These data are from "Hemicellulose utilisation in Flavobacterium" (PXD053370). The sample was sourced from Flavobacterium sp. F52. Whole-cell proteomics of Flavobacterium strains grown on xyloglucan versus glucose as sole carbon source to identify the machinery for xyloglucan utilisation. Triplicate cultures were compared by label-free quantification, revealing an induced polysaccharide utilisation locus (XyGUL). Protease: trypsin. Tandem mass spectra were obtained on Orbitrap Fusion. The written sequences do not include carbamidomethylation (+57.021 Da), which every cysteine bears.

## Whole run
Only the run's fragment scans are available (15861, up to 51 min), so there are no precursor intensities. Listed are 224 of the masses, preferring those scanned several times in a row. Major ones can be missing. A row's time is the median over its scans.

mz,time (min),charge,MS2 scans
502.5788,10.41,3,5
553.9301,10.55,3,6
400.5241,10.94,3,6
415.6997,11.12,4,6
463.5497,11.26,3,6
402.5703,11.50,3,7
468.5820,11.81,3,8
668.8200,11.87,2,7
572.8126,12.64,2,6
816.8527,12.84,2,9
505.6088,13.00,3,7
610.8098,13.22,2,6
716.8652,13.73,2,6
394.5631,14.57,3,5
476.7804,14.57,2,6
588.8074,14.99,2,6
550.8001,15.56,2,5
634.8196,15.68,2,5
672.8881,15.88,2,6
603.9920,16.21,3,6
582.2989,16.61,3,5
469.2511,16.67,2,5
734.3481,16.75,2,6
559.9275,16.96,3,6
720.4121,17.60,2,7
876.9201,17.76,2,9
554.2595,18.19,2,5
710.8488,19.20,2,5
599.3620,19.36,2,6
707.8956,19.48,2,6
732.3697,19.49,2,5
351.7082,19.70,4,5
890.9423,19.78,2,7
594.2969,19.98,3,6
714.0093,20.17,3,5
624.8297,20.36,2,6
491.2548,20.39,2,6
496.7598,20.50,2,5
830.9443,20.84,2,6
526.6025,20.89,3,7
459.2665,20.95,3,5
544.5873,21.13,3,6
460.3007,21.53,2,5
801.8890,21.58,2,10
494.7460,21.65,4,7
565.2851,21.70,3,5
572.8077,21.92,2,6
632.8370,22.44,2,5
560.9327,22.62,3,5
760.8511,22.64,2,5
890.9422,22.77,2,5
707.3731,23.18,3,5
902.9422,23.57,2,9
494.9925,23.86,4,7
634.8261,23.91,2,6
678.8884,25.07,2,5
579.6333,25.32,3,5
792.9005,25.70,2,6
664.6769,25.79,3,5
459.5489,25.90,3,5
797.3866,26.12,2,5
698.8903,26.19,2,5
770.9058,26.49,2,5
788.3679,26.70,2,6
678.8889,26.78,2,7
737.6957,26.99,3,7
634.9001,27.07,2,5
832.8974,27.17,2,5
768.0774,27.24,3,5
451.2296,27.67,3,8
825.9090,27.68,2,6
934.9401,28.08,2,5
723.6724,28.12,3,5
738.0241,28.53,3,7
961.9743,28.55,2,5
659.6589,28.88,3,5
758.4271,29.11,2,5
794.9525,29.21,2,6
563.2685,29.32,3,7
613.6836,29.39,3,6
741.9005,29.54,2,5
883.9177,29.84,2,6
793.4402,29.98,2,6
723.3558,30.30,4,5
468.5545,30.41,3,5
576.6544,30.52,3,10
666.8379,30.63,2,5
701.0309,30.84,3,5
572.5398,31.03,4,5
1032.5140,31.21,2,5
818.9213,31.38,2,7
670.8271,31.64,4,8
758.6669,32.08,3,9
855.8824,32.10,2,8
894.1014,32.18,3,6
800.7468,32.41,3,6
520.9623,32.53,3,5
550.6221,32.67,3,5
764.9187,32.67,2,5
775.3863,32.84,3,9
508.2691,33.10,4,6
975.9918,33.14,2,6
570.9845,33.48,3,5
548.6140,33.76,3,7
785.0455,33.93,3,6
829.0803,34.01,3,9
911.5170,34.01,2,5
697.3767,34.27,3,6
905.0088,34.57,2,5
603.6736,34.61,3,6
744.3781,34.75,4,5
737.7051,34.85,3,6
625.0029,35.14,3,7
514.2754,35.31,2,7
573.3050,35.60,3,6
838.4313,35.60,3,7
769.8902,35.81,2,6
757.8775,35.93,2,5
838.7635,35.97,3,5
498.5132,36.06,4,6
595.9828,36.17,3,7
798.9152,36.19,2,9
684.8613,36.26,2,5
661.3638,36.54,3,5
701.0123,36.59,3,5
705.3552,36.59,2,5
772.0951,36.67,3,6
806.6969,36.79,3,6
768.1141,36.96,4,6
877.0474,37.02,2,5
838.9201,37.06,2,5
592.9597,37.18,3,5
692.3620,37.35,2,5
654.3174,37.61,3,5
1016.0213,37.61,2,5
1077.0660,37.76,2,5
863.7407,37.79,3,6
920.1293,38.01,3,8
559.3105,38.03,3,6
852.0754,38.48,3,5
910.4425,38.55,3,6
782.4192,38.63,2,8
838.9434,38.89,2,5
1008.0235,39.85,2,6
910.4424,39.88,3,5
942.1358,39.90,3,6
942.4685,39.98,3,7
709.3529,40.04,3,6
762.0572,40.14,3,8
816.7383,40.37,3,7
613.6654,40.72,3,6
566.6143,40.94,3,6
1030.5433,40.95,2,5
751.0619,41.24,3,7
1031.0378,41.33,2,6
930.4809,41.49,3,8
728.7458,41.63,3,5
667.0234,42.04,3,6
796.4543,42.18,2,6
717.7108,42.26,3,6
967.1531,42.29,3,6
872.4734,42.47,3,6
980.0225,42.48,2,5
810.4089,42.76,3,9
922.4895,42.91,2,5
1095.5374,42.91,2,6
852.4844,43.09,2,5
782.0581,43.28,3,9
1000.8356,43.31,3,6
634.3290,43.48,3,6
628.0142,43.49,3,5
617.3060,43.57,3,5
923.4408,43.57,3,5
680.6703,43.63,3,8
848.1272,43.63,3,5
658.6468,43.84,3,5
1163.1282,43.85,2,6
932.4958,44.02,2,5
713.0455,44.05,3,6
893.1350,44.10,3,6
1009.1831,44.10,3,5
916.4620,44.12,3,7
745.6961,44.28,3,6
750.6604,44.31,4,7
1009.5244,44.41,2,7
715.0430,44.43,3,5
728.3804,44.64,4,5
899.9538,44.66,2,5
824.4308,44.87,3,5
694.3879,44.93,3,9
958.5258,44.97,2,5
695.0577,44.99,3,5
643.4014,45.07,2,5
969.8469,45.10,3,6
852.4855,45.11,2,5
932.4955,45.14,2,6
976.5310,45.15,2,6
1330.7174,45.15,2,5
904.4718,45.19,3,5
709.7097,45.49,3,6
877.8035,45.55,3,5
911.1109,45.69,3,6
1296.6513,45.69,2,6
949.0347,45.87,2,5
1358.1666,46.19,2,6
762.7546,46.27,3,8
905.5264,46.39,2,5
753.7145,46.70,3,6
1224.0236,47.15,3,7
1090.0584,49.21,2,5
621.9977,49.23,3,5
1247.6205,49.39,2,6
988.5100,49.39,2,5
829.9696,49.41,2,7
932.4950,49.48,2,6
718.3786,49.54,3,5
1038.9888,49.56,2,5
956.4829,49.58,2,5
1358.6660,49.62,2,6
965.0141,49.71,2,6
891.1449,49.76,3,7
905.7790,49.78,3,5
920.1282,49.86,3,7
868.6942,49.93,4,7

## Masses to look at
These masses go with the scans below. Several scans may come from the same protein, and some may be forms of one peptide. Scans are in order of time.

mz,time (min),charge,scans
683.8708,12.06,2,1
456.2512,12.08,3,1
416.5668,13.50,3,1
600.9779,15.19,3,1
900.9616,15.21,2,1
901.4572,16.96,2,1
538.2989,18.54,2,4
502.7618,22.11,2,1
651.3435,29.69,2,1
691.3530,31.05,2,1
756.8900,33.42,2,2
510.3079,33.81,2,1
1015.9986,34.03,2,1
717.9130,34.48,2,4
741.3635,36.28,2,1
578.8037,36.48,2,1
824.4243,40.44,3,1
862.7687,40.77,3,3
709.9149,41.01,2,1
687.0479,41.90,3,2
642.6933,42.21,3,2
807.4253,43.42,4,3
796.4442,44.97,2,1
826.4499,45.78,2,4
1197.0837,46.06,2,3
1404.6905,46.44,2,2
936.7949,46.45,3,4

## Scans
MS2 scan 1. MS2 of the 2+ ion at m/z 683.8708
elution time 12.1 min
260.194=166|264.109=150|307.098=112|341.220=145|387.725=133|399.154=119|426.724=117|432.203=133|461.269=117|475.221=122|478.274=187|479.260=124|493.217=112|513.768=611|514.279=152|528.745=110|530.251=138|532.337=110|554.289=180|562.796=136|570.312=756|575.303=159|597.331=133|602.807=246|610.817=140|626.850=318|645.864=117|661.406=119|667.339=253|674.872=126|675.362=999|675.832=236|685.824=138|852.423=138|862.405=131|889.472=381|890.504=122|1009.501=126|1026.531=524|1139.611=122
Interpretation: NIIHDNKASNLK (prob. 99%)
From: Small ribosomal subunit protein bS20 (rpsT, A0A444W4S2, Flavobacterium anhuiense)
Matched peaks:
y2: 260.194
y4: 461.269
y7++: 387.725
y8: 889.472
y9: 1026.531
y9++: 513.768
y10: 1139.611
y10++: 570.312
y11++: 626.850
b3: 341.220
b4: 478.274
b11++: 610.817
y9-NH3: 1009.501
parent-H2O++: 674.872
parent-NH3++: 675.362
int. IIHD: 479.260

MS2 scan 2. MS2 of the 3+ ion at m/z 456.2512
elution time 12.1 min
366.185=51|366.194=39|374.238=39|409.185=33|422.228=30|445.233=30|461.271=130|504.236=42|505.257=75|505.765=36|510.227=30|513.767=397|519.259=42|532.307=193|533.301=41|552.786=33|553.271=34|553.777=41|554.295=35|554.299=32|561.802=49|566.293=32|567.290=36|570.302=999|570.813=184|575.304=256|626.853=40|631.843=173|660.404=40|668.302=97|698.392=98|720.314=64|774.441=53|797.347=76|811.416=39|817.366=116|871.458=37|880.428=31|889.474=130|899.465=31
The same neutral mass as scan 1, in a different charge state and at about the same time. Recurring here: that scan's y4, y8, y9++, y10++ and y11++.
Interpretation: NIIHDNKASNLK (prob. 99%)
From: Small ribosomal subunit protein bS20 (rpsT, A0A444W4S2, Flavobacterium anhuiense)
Matched peaks:
y3: 374.238
y4: 461.271
y5: 532.307
y6: 660.404
y7: 774.441
y8: 889.474
y8++: 445.233
y9++: 513.767
y10++: 570.302
y11++: 626.853
y8-H2O: 871.458
y9-NH3++: 505.257
y10-NH3++: 561.802

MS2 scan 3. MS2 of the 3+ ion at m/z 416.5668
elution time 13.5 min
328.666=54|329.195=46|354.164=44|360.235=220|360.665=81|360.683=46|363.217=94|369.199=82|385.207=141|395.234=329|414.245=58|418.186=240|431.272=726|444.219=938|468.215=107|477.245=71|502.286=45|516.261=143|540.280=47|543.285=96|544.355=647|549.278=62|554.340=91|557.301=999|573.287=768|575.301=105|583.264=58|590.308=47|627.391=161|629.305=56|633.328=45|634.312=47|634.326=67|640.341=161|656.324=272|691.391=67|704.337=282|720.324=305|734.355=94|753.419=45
Interpretation: RATDLM[+15.9949]LAGKR (prob. 99%)
From: Adenosylhomocysteinase (ahcY, A0ABY0L747, Flavobacterium anhuiense)
Matched peaks:
y3: 360.235
y4: 431.272
y5: 544.355
y6: 691.391
b3: 329.195
b4: 444.219
b5: 557.301
b6: 704.337
y4-NH3: 414.245
y6-CH4SO: 627.391
b5-NH3: 540.280
b6-CH4SO: 640.341
b7-CH4SO: 753.419
parent-CH4SO+++: 395.234

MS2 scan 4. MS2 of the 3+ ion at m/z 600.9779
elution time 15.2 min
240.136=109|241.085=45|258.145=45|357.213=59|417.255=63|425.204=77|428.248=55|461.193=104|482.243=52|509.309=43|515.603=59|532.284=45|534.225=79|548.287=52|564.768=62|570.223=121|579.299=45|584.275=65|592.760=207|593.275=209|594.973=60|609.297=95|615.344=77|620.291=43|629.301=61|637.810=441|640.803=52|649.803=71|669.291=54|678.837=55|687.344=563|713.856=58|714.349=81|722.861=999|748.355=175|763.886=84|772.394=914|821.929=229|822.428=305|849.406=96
Interpretation: GTVVAVGNGSKDHTMTVK (prob. 90%)
Matched peaks:
y11++: 609.297
y12++: 637.810
y13++: 687.344
y14++: 722.861
y15++: 772.394
y16++: 821.929
y16+++: 548.287
b3: 258.145
b4: 357.213
b5: 428.248
y12-NH3++: 629.301
y13-NH3++: 678.837
y14-H2O++: 713.856
y14-NH3++: 714.349
y15-NH3++: 763.886
b3-H2O: 240.136
b6-H2O: 509.309
parent-H2O+++: 594.973
y16++ isotope: 822.428

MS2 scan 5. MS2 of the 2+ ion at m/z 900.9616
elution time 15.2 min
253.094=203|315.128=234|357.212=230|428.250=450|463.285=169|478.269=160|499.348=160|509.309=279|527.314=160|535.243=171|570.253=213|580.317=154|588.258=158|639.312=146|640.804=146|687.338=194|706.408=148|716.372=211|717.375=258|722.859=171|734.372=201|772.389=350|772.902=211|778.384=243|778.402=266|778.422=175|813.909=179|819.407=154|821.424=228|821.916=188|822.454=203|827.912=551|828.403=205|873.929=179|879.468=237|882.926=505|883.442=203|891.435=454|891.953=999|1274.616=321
The same neutral mass as scan 4, at another charge and at about the same time. Recurring here: that scan's b4, b5, y13++, y14++ and y15++.
Interpretation: GTVVAVGNGSKDHTMTVK (prob. 90%)
Matched peaks:
y4: 478.269
y6: 716.372
y12: 1274.616
y13++: 687.338
y14++: 722.859
y15++: 772.389
b4: 357.212
b5: 428.250
b6: 527.314
b16++: 778.384
b17++: 827.912
b6-H2O: 509.309
b17-NH3++: 819.407
parent-H2O++: 891.953
int. DH: 253.094

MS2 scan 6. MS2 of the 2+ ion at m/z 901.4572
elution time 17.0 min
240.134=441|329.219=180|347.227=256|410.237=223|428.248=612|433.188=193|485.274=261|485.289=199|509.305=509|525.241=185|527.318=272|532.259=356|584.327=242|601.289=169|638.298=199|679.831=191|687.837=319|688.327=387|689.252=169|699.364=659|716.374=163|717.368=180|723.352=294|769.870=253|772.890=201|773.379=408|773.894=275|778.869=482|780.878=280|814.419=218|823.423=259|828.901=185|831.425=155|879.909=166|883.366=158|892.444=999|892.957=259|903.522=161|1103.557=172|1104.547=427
Against scan 4, the neutral mass is about 0.99 Da heavier. Recurring here: scan 4's b5. Moved by the same mass, divided by the ion's charge: that scan's y12++ to 638.298, y13++ to 687.837, y14++ to 723.352, y15++ to 772.890.
Interpretation: GTVVAVGN[+0.9840]GSKDHTMTVK (prob. 85%)
Matched peaks:
y3: 347.227
y6: 716.374
y10: 1103.557
y12++: 638.298
y13++: 687.837
y14++: 723.352
y15++: 772.890
b5: 428.248
b6: 527.318
b8: 699.364
b16++: 778.869
y3-H2O: 329.219
b3-H2O: 240.134
b5-H2O: 410.237
b6-H2O: 509.305
b16-H2O++: 769.870
parent-H2O++: 892.444

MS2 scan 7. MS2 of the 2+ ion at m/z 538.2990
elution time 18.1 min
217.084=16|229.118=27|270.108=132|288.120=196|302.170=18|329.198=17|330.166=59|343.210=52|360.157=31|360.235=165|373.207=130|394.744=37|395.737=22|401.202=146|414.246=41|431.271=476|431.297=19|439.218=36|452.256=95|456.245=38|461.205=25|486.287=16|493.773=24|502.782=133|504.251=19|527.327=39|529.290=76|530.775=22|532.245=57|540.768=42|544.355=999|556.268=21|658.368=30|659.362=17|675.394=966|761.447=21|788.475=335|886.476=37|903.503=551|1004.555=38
Against scan 3, this peptide measures about 172.10 Da lighter. Shared peaks include scan 3's y3, y4 and y5. Shifted by that mass: scan 3's b6 to 532.245 (b5 here).
Interpretation: ATDLMLAGKR (prob. 99%)
From: Adenosylhomocysteinase (ahcY, A0ABY0L747, Flavobacterium anhuiense)
Matched peaks:
y3: 360.235
y4: 431.271
y5: 544.355
y6: 675.394
y7: 788.475
y7++: 394.744
y8: 903.503
y8++: 452.256
y9: 1004.555
y9++: 502.782
b3: 288.120
b4: 401.202
b5: 532.245
y3-NH3: 343.210
y4-NH3: 414.246
y5-NH3: 527.327
y6-NH3: 658.368
y8-NH3: 886.476
y9-H2O++: 493.773
b3-H2O: 270.108
a4: 373.207
a5: 504.251
parent-H2O++: 529.290
int. DL: 229.118
int. TDL: 330.166
int. DLM: 360.157
int. TDLM: 461.205

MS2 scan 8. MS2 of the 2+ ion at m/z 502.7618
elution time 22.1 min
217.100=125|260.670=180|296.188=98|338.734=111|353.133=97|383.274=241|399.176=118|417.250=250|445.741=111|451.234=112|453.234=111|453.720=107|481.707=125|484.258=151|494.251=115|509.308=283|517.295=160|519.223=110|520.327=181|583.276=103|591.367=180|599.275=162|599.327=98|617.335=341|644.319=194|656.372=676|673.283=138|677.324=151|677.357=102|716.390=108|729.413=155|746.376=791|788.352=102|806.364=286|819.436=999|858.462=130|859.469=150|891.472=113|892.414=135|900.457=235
Interpretation: NAYFSFKK (prob. 98%)
From: Hydroxymethylglutaryl-CoA synthase (SAMN02927916_4194, A0ABY0M2H1, Flavobacterium anhuiense)
Matched peaks:
y4: 509.308
y5: 656.372
y6: 819.436
y7++: 445.741
parent-NH3++: 494.251

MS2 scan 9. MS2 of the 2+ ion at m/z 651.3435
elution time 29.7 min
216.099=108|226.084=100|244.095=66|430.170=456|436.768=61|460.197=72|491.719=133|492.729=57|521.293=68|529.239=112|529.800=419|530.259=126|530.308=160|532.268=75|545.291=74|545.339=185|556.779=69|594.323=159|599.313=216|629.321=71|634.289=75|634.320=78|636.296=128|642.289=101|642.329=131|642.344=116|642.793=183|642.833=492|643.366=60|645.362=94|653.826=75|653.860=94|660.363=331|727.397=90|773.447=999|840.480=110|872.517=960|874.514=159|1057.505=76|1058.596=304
Interpretation: NEWVLDRIEK (prob. 99%)
From: Hydroxymethylglutaryl-CoA synthase (SAMN02927916_4194, A0ABY0M2H1, Flavobacterium anhuiense)
Matched peaks:
y4: 545.339
y5: 660.363
y6: 773.447
y7: 872.517
y7++: 436.768
y8: 1058.596
y8++: 529.800
y9++: 594.323
b2: 244.095
b3: 430.170
b4: 529.239
b5: 642.329
y8-NH3++: 521.293
b2-H2O: 226.084
a2: 216.099
parent-H2O++: 642.344
parent-NH3++: 642.833

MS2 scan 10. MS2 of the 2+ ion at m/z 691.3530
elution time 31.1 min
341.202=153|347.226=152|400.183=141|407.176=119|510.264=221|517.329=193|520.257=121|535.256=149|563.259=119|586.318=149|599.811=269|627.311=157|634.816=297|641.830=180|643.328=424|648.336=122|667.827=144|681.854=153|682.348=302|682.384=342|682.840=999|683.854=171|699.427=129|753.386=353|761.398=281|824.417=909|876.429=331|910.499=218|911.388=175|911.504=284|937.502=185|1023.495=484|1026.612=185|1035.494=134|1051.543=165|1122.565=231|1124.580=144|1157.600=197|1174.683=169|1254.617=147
Interpretation: KMVFDEDGISLK (prob. 75%)
Matched peaks:
y3: 347.226
y5: 517.329
y7: 761.398
y8: 876.429
y9: 1023.495
y10: 1122.565
y11++: 627.311
b9: 1035.494
b3-H2O: 341.202
parent-H2O++: 682.348
parent-NH3++: 682.840

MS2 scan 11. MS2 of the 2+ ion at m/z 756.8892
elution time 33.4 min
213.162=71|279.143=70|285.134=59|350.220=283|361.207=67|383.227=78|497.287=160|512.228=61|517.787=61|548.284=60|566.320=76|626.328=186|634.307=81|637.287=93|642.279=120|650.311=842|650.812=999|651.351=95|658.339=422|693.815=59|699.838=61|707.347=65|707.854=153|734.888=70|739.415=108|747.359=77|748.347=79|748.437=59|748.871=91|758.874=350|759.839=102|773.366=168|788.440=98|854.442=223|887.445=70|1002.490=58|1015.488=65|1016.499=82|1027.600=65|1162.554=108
Interpretation: unidentified

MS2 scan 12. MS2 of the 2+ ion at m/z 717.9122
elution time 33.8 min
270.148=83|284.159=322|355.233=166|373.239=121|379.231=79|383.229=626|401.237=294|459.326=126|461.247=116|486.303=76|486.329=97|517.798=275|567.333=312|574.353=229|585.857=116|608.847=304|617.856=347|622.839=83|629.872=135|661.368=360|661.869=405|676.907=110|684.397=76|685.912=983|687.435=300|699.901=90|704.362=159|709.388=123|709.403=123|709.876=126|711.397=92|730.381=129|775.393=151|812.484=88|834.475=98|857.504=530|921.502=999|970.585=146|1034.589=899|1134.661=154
Interpretation: LSTVISM[+15.9949]IDKLAK (prob. 99%)
From: Small ribosomal subunit protein bS20 (rpsT, A0A444W4S2, Flavobacterium anhuiense)
Matched peaks:
y4: 459.326
y5: 574.353
y6: 687.435
y7: 834.475
y8: 921.502
y9: 1034.589
y9++: 517.798
y10++: 567.333
y11++: 617.856
y12++: 661.368
b4: 401.237
y8-CH4SO: 857.504
y9-CH4SO: 970.585
y11-CH4SO++: 585.857
y11-H2O++: 608.847
b3-H2O: 284.159
b4-H2O: 383.229
b7-H2O: 730.381
parent-CH4SO++: 685.912
parent-NH3++: 709.403
y12++ isotope: 661.869

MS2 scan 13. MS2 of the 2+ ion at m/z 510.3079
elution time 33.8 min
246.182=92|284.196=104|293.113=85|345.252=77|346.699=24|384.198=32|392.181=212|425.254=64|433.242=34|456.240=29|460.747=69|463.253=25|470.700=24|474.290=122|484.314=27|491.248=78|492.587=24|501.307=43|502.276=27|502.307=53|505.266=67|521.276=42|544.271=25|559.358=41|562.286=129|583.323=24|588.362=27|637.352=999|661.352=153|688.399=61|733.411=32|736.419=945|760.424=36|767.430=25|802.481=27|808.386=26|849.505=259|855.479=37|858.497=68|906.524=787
Interpretation: LGLVYEVVK (prob. 99%)
From: TonB-dependent siderophore receptor (NU08_2515, A0A444VYG4, Flavobacterium anhuiense)
Matched peaks:
y2: 246.182
y4: 474.290
y5: 637.352
y6: 736.419
y7: 849.505
y7++: 425.254
y8: 906.524
b3: 284.196
parent-H2O++: 501.307
int. YE: 293.113
int. VYE: 392.181
int. GLVY: 433.242
int. VYEV: 491.248
int. LVYE: 505.266

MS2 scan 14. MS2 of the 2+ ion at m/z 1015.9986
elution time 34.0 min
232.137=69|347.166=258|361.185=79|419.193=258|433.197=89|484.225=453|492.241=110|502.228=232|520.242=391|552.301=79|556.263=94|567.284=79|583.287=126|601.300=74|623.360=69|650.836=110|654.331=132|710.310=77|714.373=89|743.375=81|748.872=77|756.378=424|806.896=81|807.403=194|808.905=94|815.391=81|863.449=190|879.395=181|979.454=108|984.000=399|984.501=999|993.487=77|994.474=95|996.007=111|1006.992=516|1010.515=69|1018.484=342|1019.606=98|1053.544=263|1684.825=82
Interpretation: ASM[+15.9949]ITPDFVGQTIAVHN[+0.9840]GR (prob. 98%)
From: Small ribosomal subunit protein uS19 (rpsS, A0A1G5J7A3, Flavobacterium anhuiense)
Matched peaks:
y2: 232.137
y3: 347.166
y4: 484.225
y5: 583.287
y6: 654.331
y10: 1053.544
y14++: 756.378
y15++: 806.896
y16++: 863.449
b4: 419.193
b5: 520.242
b8: 879.395
b16: 1684.825
b5-H2O: 502.228
b8-CH4SO: 815.391
parent-CH4SO++: 984.000
parent-H2O++: 1006.992

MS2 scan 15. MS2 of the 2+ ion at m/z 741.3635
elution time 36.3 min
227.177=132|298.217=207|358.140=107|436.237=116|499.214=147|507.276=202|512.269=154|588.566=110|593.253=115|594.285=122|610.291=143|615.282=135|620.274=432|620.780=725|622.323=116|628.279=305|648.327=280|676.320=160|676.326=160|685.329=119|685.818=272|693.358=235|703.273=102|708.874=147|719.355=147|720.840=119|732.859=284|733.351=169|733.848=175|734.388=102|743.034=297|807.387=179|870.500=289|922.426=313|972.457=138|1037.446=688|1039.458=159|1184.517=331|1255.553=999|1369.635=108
Interpretation: IIAFDDNWATSTK (prob. 99%)
From: Hydroxymethylglutaryl-CoA synthase (SAMN02927916_4194, A0ABY0M2H1, Flavobacterium anhuiense)
Matched peaks:
y4: 436.237
y5: 507.276
y6: 693.358
y7: 807.387
y8: 922.426
y9: 1037.446
y10: 1184.517
y11: 1255.553
y11++: 628.279
b2: 227.177
b3: 298.217
y6-NH3: 676.326
y12-NH3++: 676.320
parent-NH3++: 732.859

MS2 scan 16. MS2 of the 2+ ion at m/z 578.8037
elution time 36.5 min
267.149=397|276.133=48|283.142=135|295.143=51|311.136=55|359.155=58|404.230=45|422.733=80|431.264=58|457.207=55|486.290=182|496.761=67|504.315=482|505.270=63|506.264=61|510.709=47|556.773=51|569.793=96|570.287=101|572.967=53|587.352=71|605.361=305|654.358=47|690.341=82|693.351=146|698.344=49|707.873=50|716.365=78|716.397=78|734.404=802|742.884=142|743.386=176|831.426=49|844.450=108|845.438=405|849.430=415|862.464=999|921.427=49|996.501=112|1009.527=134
Interpretation: FFQETPFLK (prob. 99%)
From: CBS domain containing protein (NU08_4051, A0A444VTG5, Flavobacterium anhuiense)
Matched peaks:
y4: 504.315
y5: 605.361
y6: 734.404
y7: 862.464
y8: 1009.527
y8++: 505.270
b2: 295.143
y5-H2O: 587.352
y6-H2O: 716.397
y7-H2O: 844.450
y7-NH3: 845.438
y7-H2O++: 422.733
y8-NH3++: 496.761
a2: 267.149
parent-H2O++: 569.793
parent-NH3++: 570.287
int. FQ: 276.133
int. QET: 359.155

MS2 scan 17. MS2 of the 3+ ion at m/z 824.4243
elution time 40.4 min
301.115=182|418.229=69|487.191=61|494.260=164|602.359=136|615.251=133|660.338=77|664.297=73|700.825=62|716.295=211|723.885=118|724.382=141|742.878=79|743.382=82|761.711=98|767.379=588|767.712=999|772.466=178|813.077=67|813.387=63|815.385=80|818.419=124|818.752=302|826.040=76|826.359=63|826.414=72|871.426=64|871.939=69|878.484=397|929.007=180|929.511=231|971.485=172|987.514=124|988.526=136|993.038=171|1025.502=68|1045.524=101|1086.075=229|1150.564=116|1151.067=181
Interpretation: N[+0.9840]GQWQTPVIKPYAPILMDPSSK (prob. 85%)
Matched peaks:
y4: 418.229
y6: 664.297
y9: 987.514
y9++: 494.260
y13++: 723.885
y16++: 878.484
y17++: 929.007
y18++: 993.038
y19++: 1086.075
b3: 301.115
b4: 487.191
b5: 615.251
b6: 716.295
b9: 1025.502
b13++: 742.878
parent-H2O+++: 818.419
parent-NH3+++: 818.752
y13++ isotope: 724.382
b13++ isotope: 743.382
y17++ isotope: 929.511
y9 isotope: 988.526

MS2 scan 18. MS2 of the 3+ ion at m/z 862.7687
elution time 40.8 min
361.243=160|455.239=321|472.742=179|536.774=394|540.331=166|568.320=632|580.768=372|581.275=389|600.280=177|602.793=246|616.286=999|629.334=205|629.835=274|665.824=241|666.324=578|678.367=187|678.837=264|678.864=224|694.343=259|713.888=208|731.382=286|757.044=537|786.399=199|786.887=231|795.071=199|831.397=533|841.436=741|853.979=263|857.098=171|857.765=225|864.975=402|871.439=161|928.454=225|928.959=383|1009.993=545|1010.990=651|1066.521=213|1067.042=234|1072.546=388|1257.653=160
Interpretation: no peptide assigned
Seems to contain ions of: GFLHLYNGQEAVLAGALHAM[+15.9949]DLTK, 3+, precursor 862.44. Ions: y3 361.243, b4 455.239, b5 568.320, y6 694.343, y7 831.397, y10 1072.546

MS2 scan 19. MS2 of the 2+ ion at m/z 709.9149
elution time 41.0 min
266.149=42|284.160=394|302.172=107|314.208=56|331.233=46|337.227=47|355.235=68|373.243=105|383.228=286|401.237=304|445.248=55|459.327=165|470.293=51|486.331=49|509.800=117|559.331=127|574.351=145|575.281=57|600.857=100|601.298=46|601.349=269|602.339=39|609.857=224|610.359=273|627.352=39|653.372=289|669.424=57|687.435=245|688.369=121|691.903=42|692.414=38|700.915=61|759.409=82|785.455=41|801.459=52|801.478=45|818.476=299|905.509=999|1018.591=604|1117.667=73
Against scan 12, this peptide measures about 15.99 Da lighter. Shared peaks include that scan's b4, y4, y5 and y6. Shifted by that mass, divided by the ion's charge: that scan's y7 to 818.476, y8 to 905.509, y9 to 1018.591, y9++ to 509.800, y10++ to 559.331.
Interpretation: LSTVISMIDKLAK (prob. 99%)
From: Small ribosomal subunit protein bS20 (rpsT, A0A444W4S2, Flavobacterium anhuiense)
Matched peaks:
y3: 331.233
y4: 459.327
y5: 574.351
y6: 687.435
y7: 818.476
y8: 905.509
y9: 1018.591
y9++: 509.800
y10: 1117.667
y10++: 559.331
y11++: 609.857
y12++: 653.372
b3: 302.172
b4: 401.237
b6: 601.349
y3-NH3: 314.208
y6-H2O: 669.424
y7-NH3: 801.459
y11-H2O++: 600.857
b3-H2O: 284.160
b4-H2O: 383.228
a4: 373.243
parent-H2O++: 700.915
int. ISMI: 445.248
int. IDKL: 470.293
y11++ isotope: 610.359

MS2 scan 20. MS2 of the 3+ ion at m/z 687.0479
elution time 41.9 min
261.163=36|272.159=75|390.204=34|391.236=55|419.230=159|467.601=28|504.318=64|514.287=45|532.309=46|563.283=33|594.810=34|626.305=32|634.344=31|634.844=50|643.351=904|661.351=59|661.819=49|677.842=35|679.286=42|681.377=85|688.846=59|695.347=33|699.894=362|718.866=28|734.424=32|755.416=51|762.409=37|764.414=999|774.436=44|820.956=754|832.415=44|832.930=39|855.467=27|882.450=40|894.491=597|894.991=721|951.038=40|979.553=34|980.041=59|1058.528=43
Interpretation: TGLFIELPIGYEAQVRPR (prob. 99%)
From: Deoxyuridine 5'-triphosphate nucleotidohydrolase (dut, A0A1G5BW74, Flavobacterium anhuiense)
Matched peaks:
y7: 855.467
y11++: 643.351
y12++: 699.894
y13++: 764.414
y14++: 820.956
y16++: 951.038
y17++: 979.553
b3: 272.159
b4: 419.230
b5: 532.309
b6: 661.351
b7: 774.436
b16++: 894.491
y9-NH3: 1058.528
y11-H2O++: 634.344
y11-NH3++: 634.844
y13-H2O++: 755.416
a5: 504.318
parent-NH3+++: 681.377
int. FIE: 390.204
b16++ isotope: 894.991

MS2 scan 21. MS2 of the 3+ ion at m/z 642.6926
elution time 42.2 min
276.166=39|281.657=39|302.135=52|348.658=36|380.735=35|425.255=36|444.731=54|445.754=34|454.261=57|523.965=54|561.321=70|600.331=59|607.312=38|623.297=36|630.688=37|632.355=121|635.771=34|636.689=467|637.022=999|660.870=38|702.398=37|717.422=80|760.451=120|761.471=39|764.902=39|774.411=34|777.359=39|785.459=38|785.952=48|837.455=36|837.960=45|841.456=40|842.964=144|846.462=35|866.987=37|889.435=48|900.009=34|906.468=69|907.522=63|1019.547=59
Interpretation: QLDHLLADIFKAETIAK (prob. 99%)
Matched peaks:
y5: 561.321
y6: 632.355
y7: 760.451
y7++: 380.735
y8: 907.522
y8++: 454.261
y14++: 785.459
y14+++: 523.965
y15++: 842.964
b5: 607.312
b8: 906.468
b9: 1019.547
y8-NH3++: 445.754
b6-H2O: 702.398
b7-NH3: 774.411
b8-NH3: 889.435
b8-H2O++: 444.731
b15-NH3++: 846.462
parent-H2O+++: 636.689
parent-NH3+++: 637.022
int. AET: 302.135

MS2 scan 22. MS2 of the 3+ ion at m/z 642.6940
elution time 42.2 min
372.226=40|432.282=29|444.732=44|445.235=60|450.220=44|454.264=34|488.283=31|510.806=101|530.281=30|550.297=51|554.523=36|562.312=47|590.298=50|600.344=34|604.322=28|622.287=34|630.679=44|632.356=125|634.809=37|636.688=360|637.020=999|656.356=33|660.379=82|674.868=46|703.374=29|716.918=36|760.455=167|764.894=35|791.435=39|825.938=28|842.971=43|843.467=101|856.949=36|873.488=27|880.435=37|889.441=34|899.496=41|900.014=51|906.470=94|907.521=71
Same precursor as scan 21 and at about the same time. Shared peaks include that scan's b8, y6, y7, y8, y8++ and y15++.
Interpretation: QLDHLLADIFKAETIAK (prob. 99%)
Matched peaks:
y4: 432.282
y6: 632.356
y7: 760.455
y8: 907.521
y8++: 454.264
y9++: 510.806
y12++: 660.379
y13++: 716.918
y15++: 842.971
y15+++: 562.312
y16++: 899.496
b7: 791.435
b8: 906.470
b5-NH3: 590.298
b6-NH3: 703.374
b8-NH3: 889.441
b8-H2O++: 444.732
b12-NH3++: 674.868
parent-H2O+++: 636.688
parent-NH3+++: 637.020

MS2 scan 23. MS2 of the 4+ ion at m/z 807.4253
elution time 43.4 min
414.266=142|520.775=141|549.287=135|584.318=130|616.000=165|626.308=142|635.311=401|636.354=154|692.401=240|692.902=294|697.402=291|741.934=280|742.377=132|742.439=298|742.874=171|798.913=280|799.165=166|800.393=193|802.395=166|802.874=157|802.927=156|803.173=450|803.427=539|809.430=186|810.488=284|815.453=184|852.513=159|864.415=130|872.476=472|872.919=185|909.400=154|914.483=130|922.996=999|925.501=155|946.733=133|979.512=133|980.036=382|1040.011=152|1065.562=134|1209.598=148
Interpretation: KPLNMILDDGGDLTNMVIDRYPELVPGIK (prob. 90%)
From: Adenosylhomocysteinase (ahcY, A0ABY0L747, Flavobacterium anhuiense)
Matched peaks:
y4: 414.266
y8: 852.513
y14++: 815.453
y15++: 872.476
y16++: 922.996
y19++: 1065.562
b5: 584.318
b6: 697.402
b7: 810.488
b8: 925.501
b9++: 520.775
b10++: 549.287
b12++: 635.311
b14++: 742.377
y16-NH3++: 914.483
b12-H2O++: 626.308
parent-H2O++++: 802.927
parent-NH3++++: 803.173
b14++ isotope: 742.874
parent-NH3++++ isotope: 803.427

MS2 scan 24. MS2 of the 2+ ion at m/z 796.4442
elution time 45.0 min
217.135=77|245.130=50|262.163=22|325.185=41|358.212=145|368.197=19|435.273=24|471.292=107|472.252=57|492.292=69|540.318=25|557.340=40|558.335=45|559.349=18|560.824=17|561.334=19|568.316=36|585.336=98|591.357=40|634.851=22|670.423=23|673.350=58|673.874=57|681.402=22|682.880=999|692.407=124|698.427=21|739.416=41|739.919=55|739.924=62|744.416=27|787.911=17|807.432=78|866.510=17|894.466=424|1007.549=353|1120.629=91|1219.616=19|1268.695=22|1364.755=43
Interpretation: NLPFLLSDTVGFIR (prob. 99%)
From: GTPase HflX (hflX, A0A444W2U2, Flavobacterium anhuiense)
Matched peaks:
y3: 435.273
y4: 492.292
y5: 591.357
y6: 692.407
y7: 807.432
y8: 894.466
y9: 1007.549
y10: 1120.629
y10++: 560.824
y12: 1364.755
y12++: 682.880
y13++: 739.416
b3: 325.185
b4: 472.252
b5: 585.336
b6: 698.427
y12-H2O++: 673.874
b5-NH3: 568.316
b6-NH3: 681.402
a5: 557.340
a6: 670.423
int. PF-CO: 217.135
int. PF: 245.130
int. LPF: 358.212
int. LPFL: 471.292
int. PFLLSD: 673.350
y13++ isotope: 739.919
y13++ isotope: 739.924

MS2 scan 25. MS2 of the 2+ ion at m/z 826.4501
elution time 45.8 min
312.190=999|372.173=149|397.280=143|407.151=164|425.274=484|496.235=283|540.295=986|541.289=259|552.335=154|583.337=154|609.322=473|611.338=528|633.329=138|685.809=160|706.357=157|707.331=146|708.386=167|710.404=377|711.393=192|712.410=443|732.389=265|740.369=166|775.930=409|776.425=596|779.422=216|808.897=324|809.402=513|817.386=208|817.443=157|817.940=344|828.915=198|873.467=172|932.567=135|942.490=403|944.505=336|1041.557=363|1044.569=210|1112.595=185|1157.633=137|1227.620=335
Interpretation: TPIIDAVYAVLYEGK (prob. 99%)
From: Glycerol-3-phosphate dehydrogenase (gpsA, A0A1G5CGL1, Flavobacterium anhuiense)
Matched peaks:
y4: 496.235
y5: 609.322
y6: 708.386
y7: 779.422
y8: 942.490
y9: 1041.557
y10: 1112.595
y11: 1227.620
y14++: 775.930
b3: 312.190
b4: 425.274
b5: 540.295
b6: 611.338
b7: 710.404
b8: 873.467
b9: 944.505
a4: 397.280
parent-H2O++: 817.443
parent-NH3++: 817.940
y14++ isotope: 776.425

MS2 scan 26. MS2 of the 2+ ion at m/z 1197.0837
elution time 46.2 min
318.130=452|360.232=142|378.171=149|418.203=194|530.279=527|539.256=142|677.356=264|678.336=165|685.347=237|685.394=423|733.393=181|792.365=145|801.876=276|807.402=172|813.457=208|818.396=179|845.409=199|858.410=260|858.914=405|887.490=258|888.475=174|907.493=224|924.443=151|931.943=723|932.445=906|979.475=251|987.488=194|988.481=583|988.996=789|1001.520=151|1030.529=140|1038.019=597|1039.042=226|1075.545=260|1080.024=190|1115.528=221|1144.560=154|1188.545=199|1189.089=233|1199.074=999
Interpretation: none found

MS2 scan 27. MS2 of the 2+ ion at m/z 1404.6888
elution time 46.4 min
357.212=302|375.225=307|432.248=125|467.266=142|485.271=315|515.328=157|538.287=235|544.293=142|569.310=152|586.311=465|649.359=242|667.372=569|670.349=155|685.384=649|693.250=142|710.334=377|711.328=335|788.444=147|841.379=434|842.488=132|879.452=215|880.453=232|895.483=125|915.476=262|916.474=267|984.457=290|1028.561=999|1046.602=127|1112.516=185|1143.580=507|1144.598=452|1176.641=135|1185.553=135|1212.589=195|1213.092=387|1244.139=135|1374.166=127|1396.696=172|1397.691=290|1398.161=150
Interpretation: GAGSIVTVTEIDPICALQAAMDGYEVK (prob. 90%)
From: Adenosylhomocysteinase (ahcY, A0ABY0L747, Flavobacterium anhuiense)
Matched peaks:
y3: 375.225
y4: 538.287
y6: 710.334
y7: 841.379
b6: 485.271
b7: 586.311
b8: 685.384
b10: 915.476
b11: 1028.561
b12: 1143.580
y3-H2O: 357.212
b6-H2O: 467.266
b8-H2O: 667.372
b10 isotope: 916.474

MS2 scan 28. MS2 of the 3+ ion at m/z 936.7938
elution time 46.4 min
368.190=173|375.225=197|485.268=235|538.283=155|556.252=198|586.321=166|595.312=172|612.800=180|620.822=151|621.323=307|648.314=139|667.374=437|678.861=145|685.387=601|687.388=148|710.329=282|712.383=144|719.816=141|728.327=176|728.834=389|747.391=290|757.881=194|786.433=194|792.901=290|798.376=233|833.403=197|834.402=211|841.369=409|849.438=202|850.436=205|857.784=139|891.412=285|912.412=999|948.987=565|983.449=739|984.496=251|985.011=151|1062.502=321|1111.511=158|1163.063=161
The same neutral mass as scan 27, in a different charge state and at about the same time. Recurring here: that scan's b6, b7, b8, y3, y4, y6 and y7.
Interpretation: GAGSIVTVTEIDPICALQAAMDGYEVK (prob. 99%)
From: Adenosylhomocysteinase (ahcY, A0ABY0L747, Flavobacterium anhuiense)
Matched peaks:
y3: 375.225
y4: 538.283
y5: 595.312
y6: 710.329
y7: 841.369
y8: 912.412
y9: 983.449
y10: 1111.511
y10++: 556.252
y11++: 612.800
y12++: 648.314
y13++: 728.327
y15++: 833.403
y19++: 1062.502
b6: 485.268
b7: 586.321
b8: 685.387
b9: 786.433
y13-NH3++: 719.816
b5-H2O: 368.190
b8-H2O: 667.374

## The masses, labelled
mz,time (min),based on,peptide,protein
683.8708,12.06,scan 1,NIIHDNKASNLK,rpsT
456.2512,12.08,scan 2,NIIHDNKASNLK,rpsT
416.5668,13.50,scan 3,RATDLM[+15.9949]LAGKR,ahcY
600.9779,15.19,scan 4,GTVVAVGNGSKDHTMTVK,-
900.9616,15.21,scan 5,GTVVAVGNGSKDHTMTVK,-
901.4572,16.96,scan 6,GTVVAVGN[+0.9840]GSKDHTMTVK,-
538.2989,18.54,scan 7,ATDLMLAGKR,ahcY
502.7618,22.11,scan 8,NAYFSFKK,Hydroxymethylglutaryl-CoA synthase (A0ABY0M2H1)
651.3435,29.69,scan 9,NEWVLDRIEK,Hydroxymethylglutaryl-CoA synthase (A0ABY0M2H1)
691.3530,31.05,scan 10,KMVFDEDGISLK (uncertain),-
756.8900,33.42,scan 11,unlabelled,-
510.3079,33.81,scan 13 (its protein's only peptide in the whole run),LGLVYEVVK,TonB-dependent siderophore receptor (A0A444VYG4) (rests on one peptide)
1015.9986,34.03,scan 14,ASM[+15.9949]ITPDFVGQTIAVHN[+0.9840]GR,rpsS
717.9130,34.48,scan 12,LSTVISM[+15.9949]IDKLAK,rpsT
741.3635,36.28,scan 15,IIAFDDNWATSTK,Hydroxymethylglutaryl-CoA synthase (A0ABY0M2H1)
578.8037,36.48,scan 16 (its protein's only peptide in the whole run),FFQETPFLK,CBS domain containing protein (A0A444VTG5) (rests on one peptide)
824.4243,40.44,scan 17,N[+0.9840]GQWQTPVIKPYAPILMDPSSK,-
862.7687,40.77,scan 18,unlabelled,-
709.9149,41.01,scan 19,LSTVISMIDKLAK,rpsT
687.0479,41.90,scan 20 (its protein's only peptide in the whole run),TGLFIELPIGYEAQVRPR,dut (rests on one peptide)
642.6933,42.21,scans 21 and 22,QLDHLLADIFKAETIAK,-
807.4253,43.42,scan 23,KPLNMILDDGGDLTNMVIDRYPELVPGIK,ahcY
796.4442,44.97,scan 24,NLPFLLSDTVGFIR,hflX
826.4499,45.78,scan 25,TPIIDAVYAVLYEGK,gpsA
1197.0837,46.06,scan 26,unlabelled,-
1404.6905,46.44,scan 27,GAGSIVTVTEIDPICALQAAMDGYEVK,ahcY
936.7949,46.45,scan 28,GAGSIVTVTEIDPICALQAAMDGYEVK,ahcY

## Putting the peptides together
- Scans 1, 2, 12 and 19: 2 peptides of Small ribosomal subunit protein bS20 (rpsT, A0A444W4S2, Flavobacterium anhuiense). These scans cover residues 48-60 and 62-73 of its 83 residues.
- Scans 3, 7, 23, 27 and 28: 4 peptides of Adenosylhomocysteinase (ahcY, A0ABY0L747, Flavobacterium anhuiense). These scans cover residues 129-157, 211-221 and 240-266 of its 438 residues.
- Scans 8, 9 and 15: 3 peptides of Hydroxymethylglutaryl-CoA synthase (SAMN02927916_4194, A0ABY0M2H1, Flavobacterium anhuiense). These scans cover residues 176-188, 246-253 and 429-438 of its 453 residues.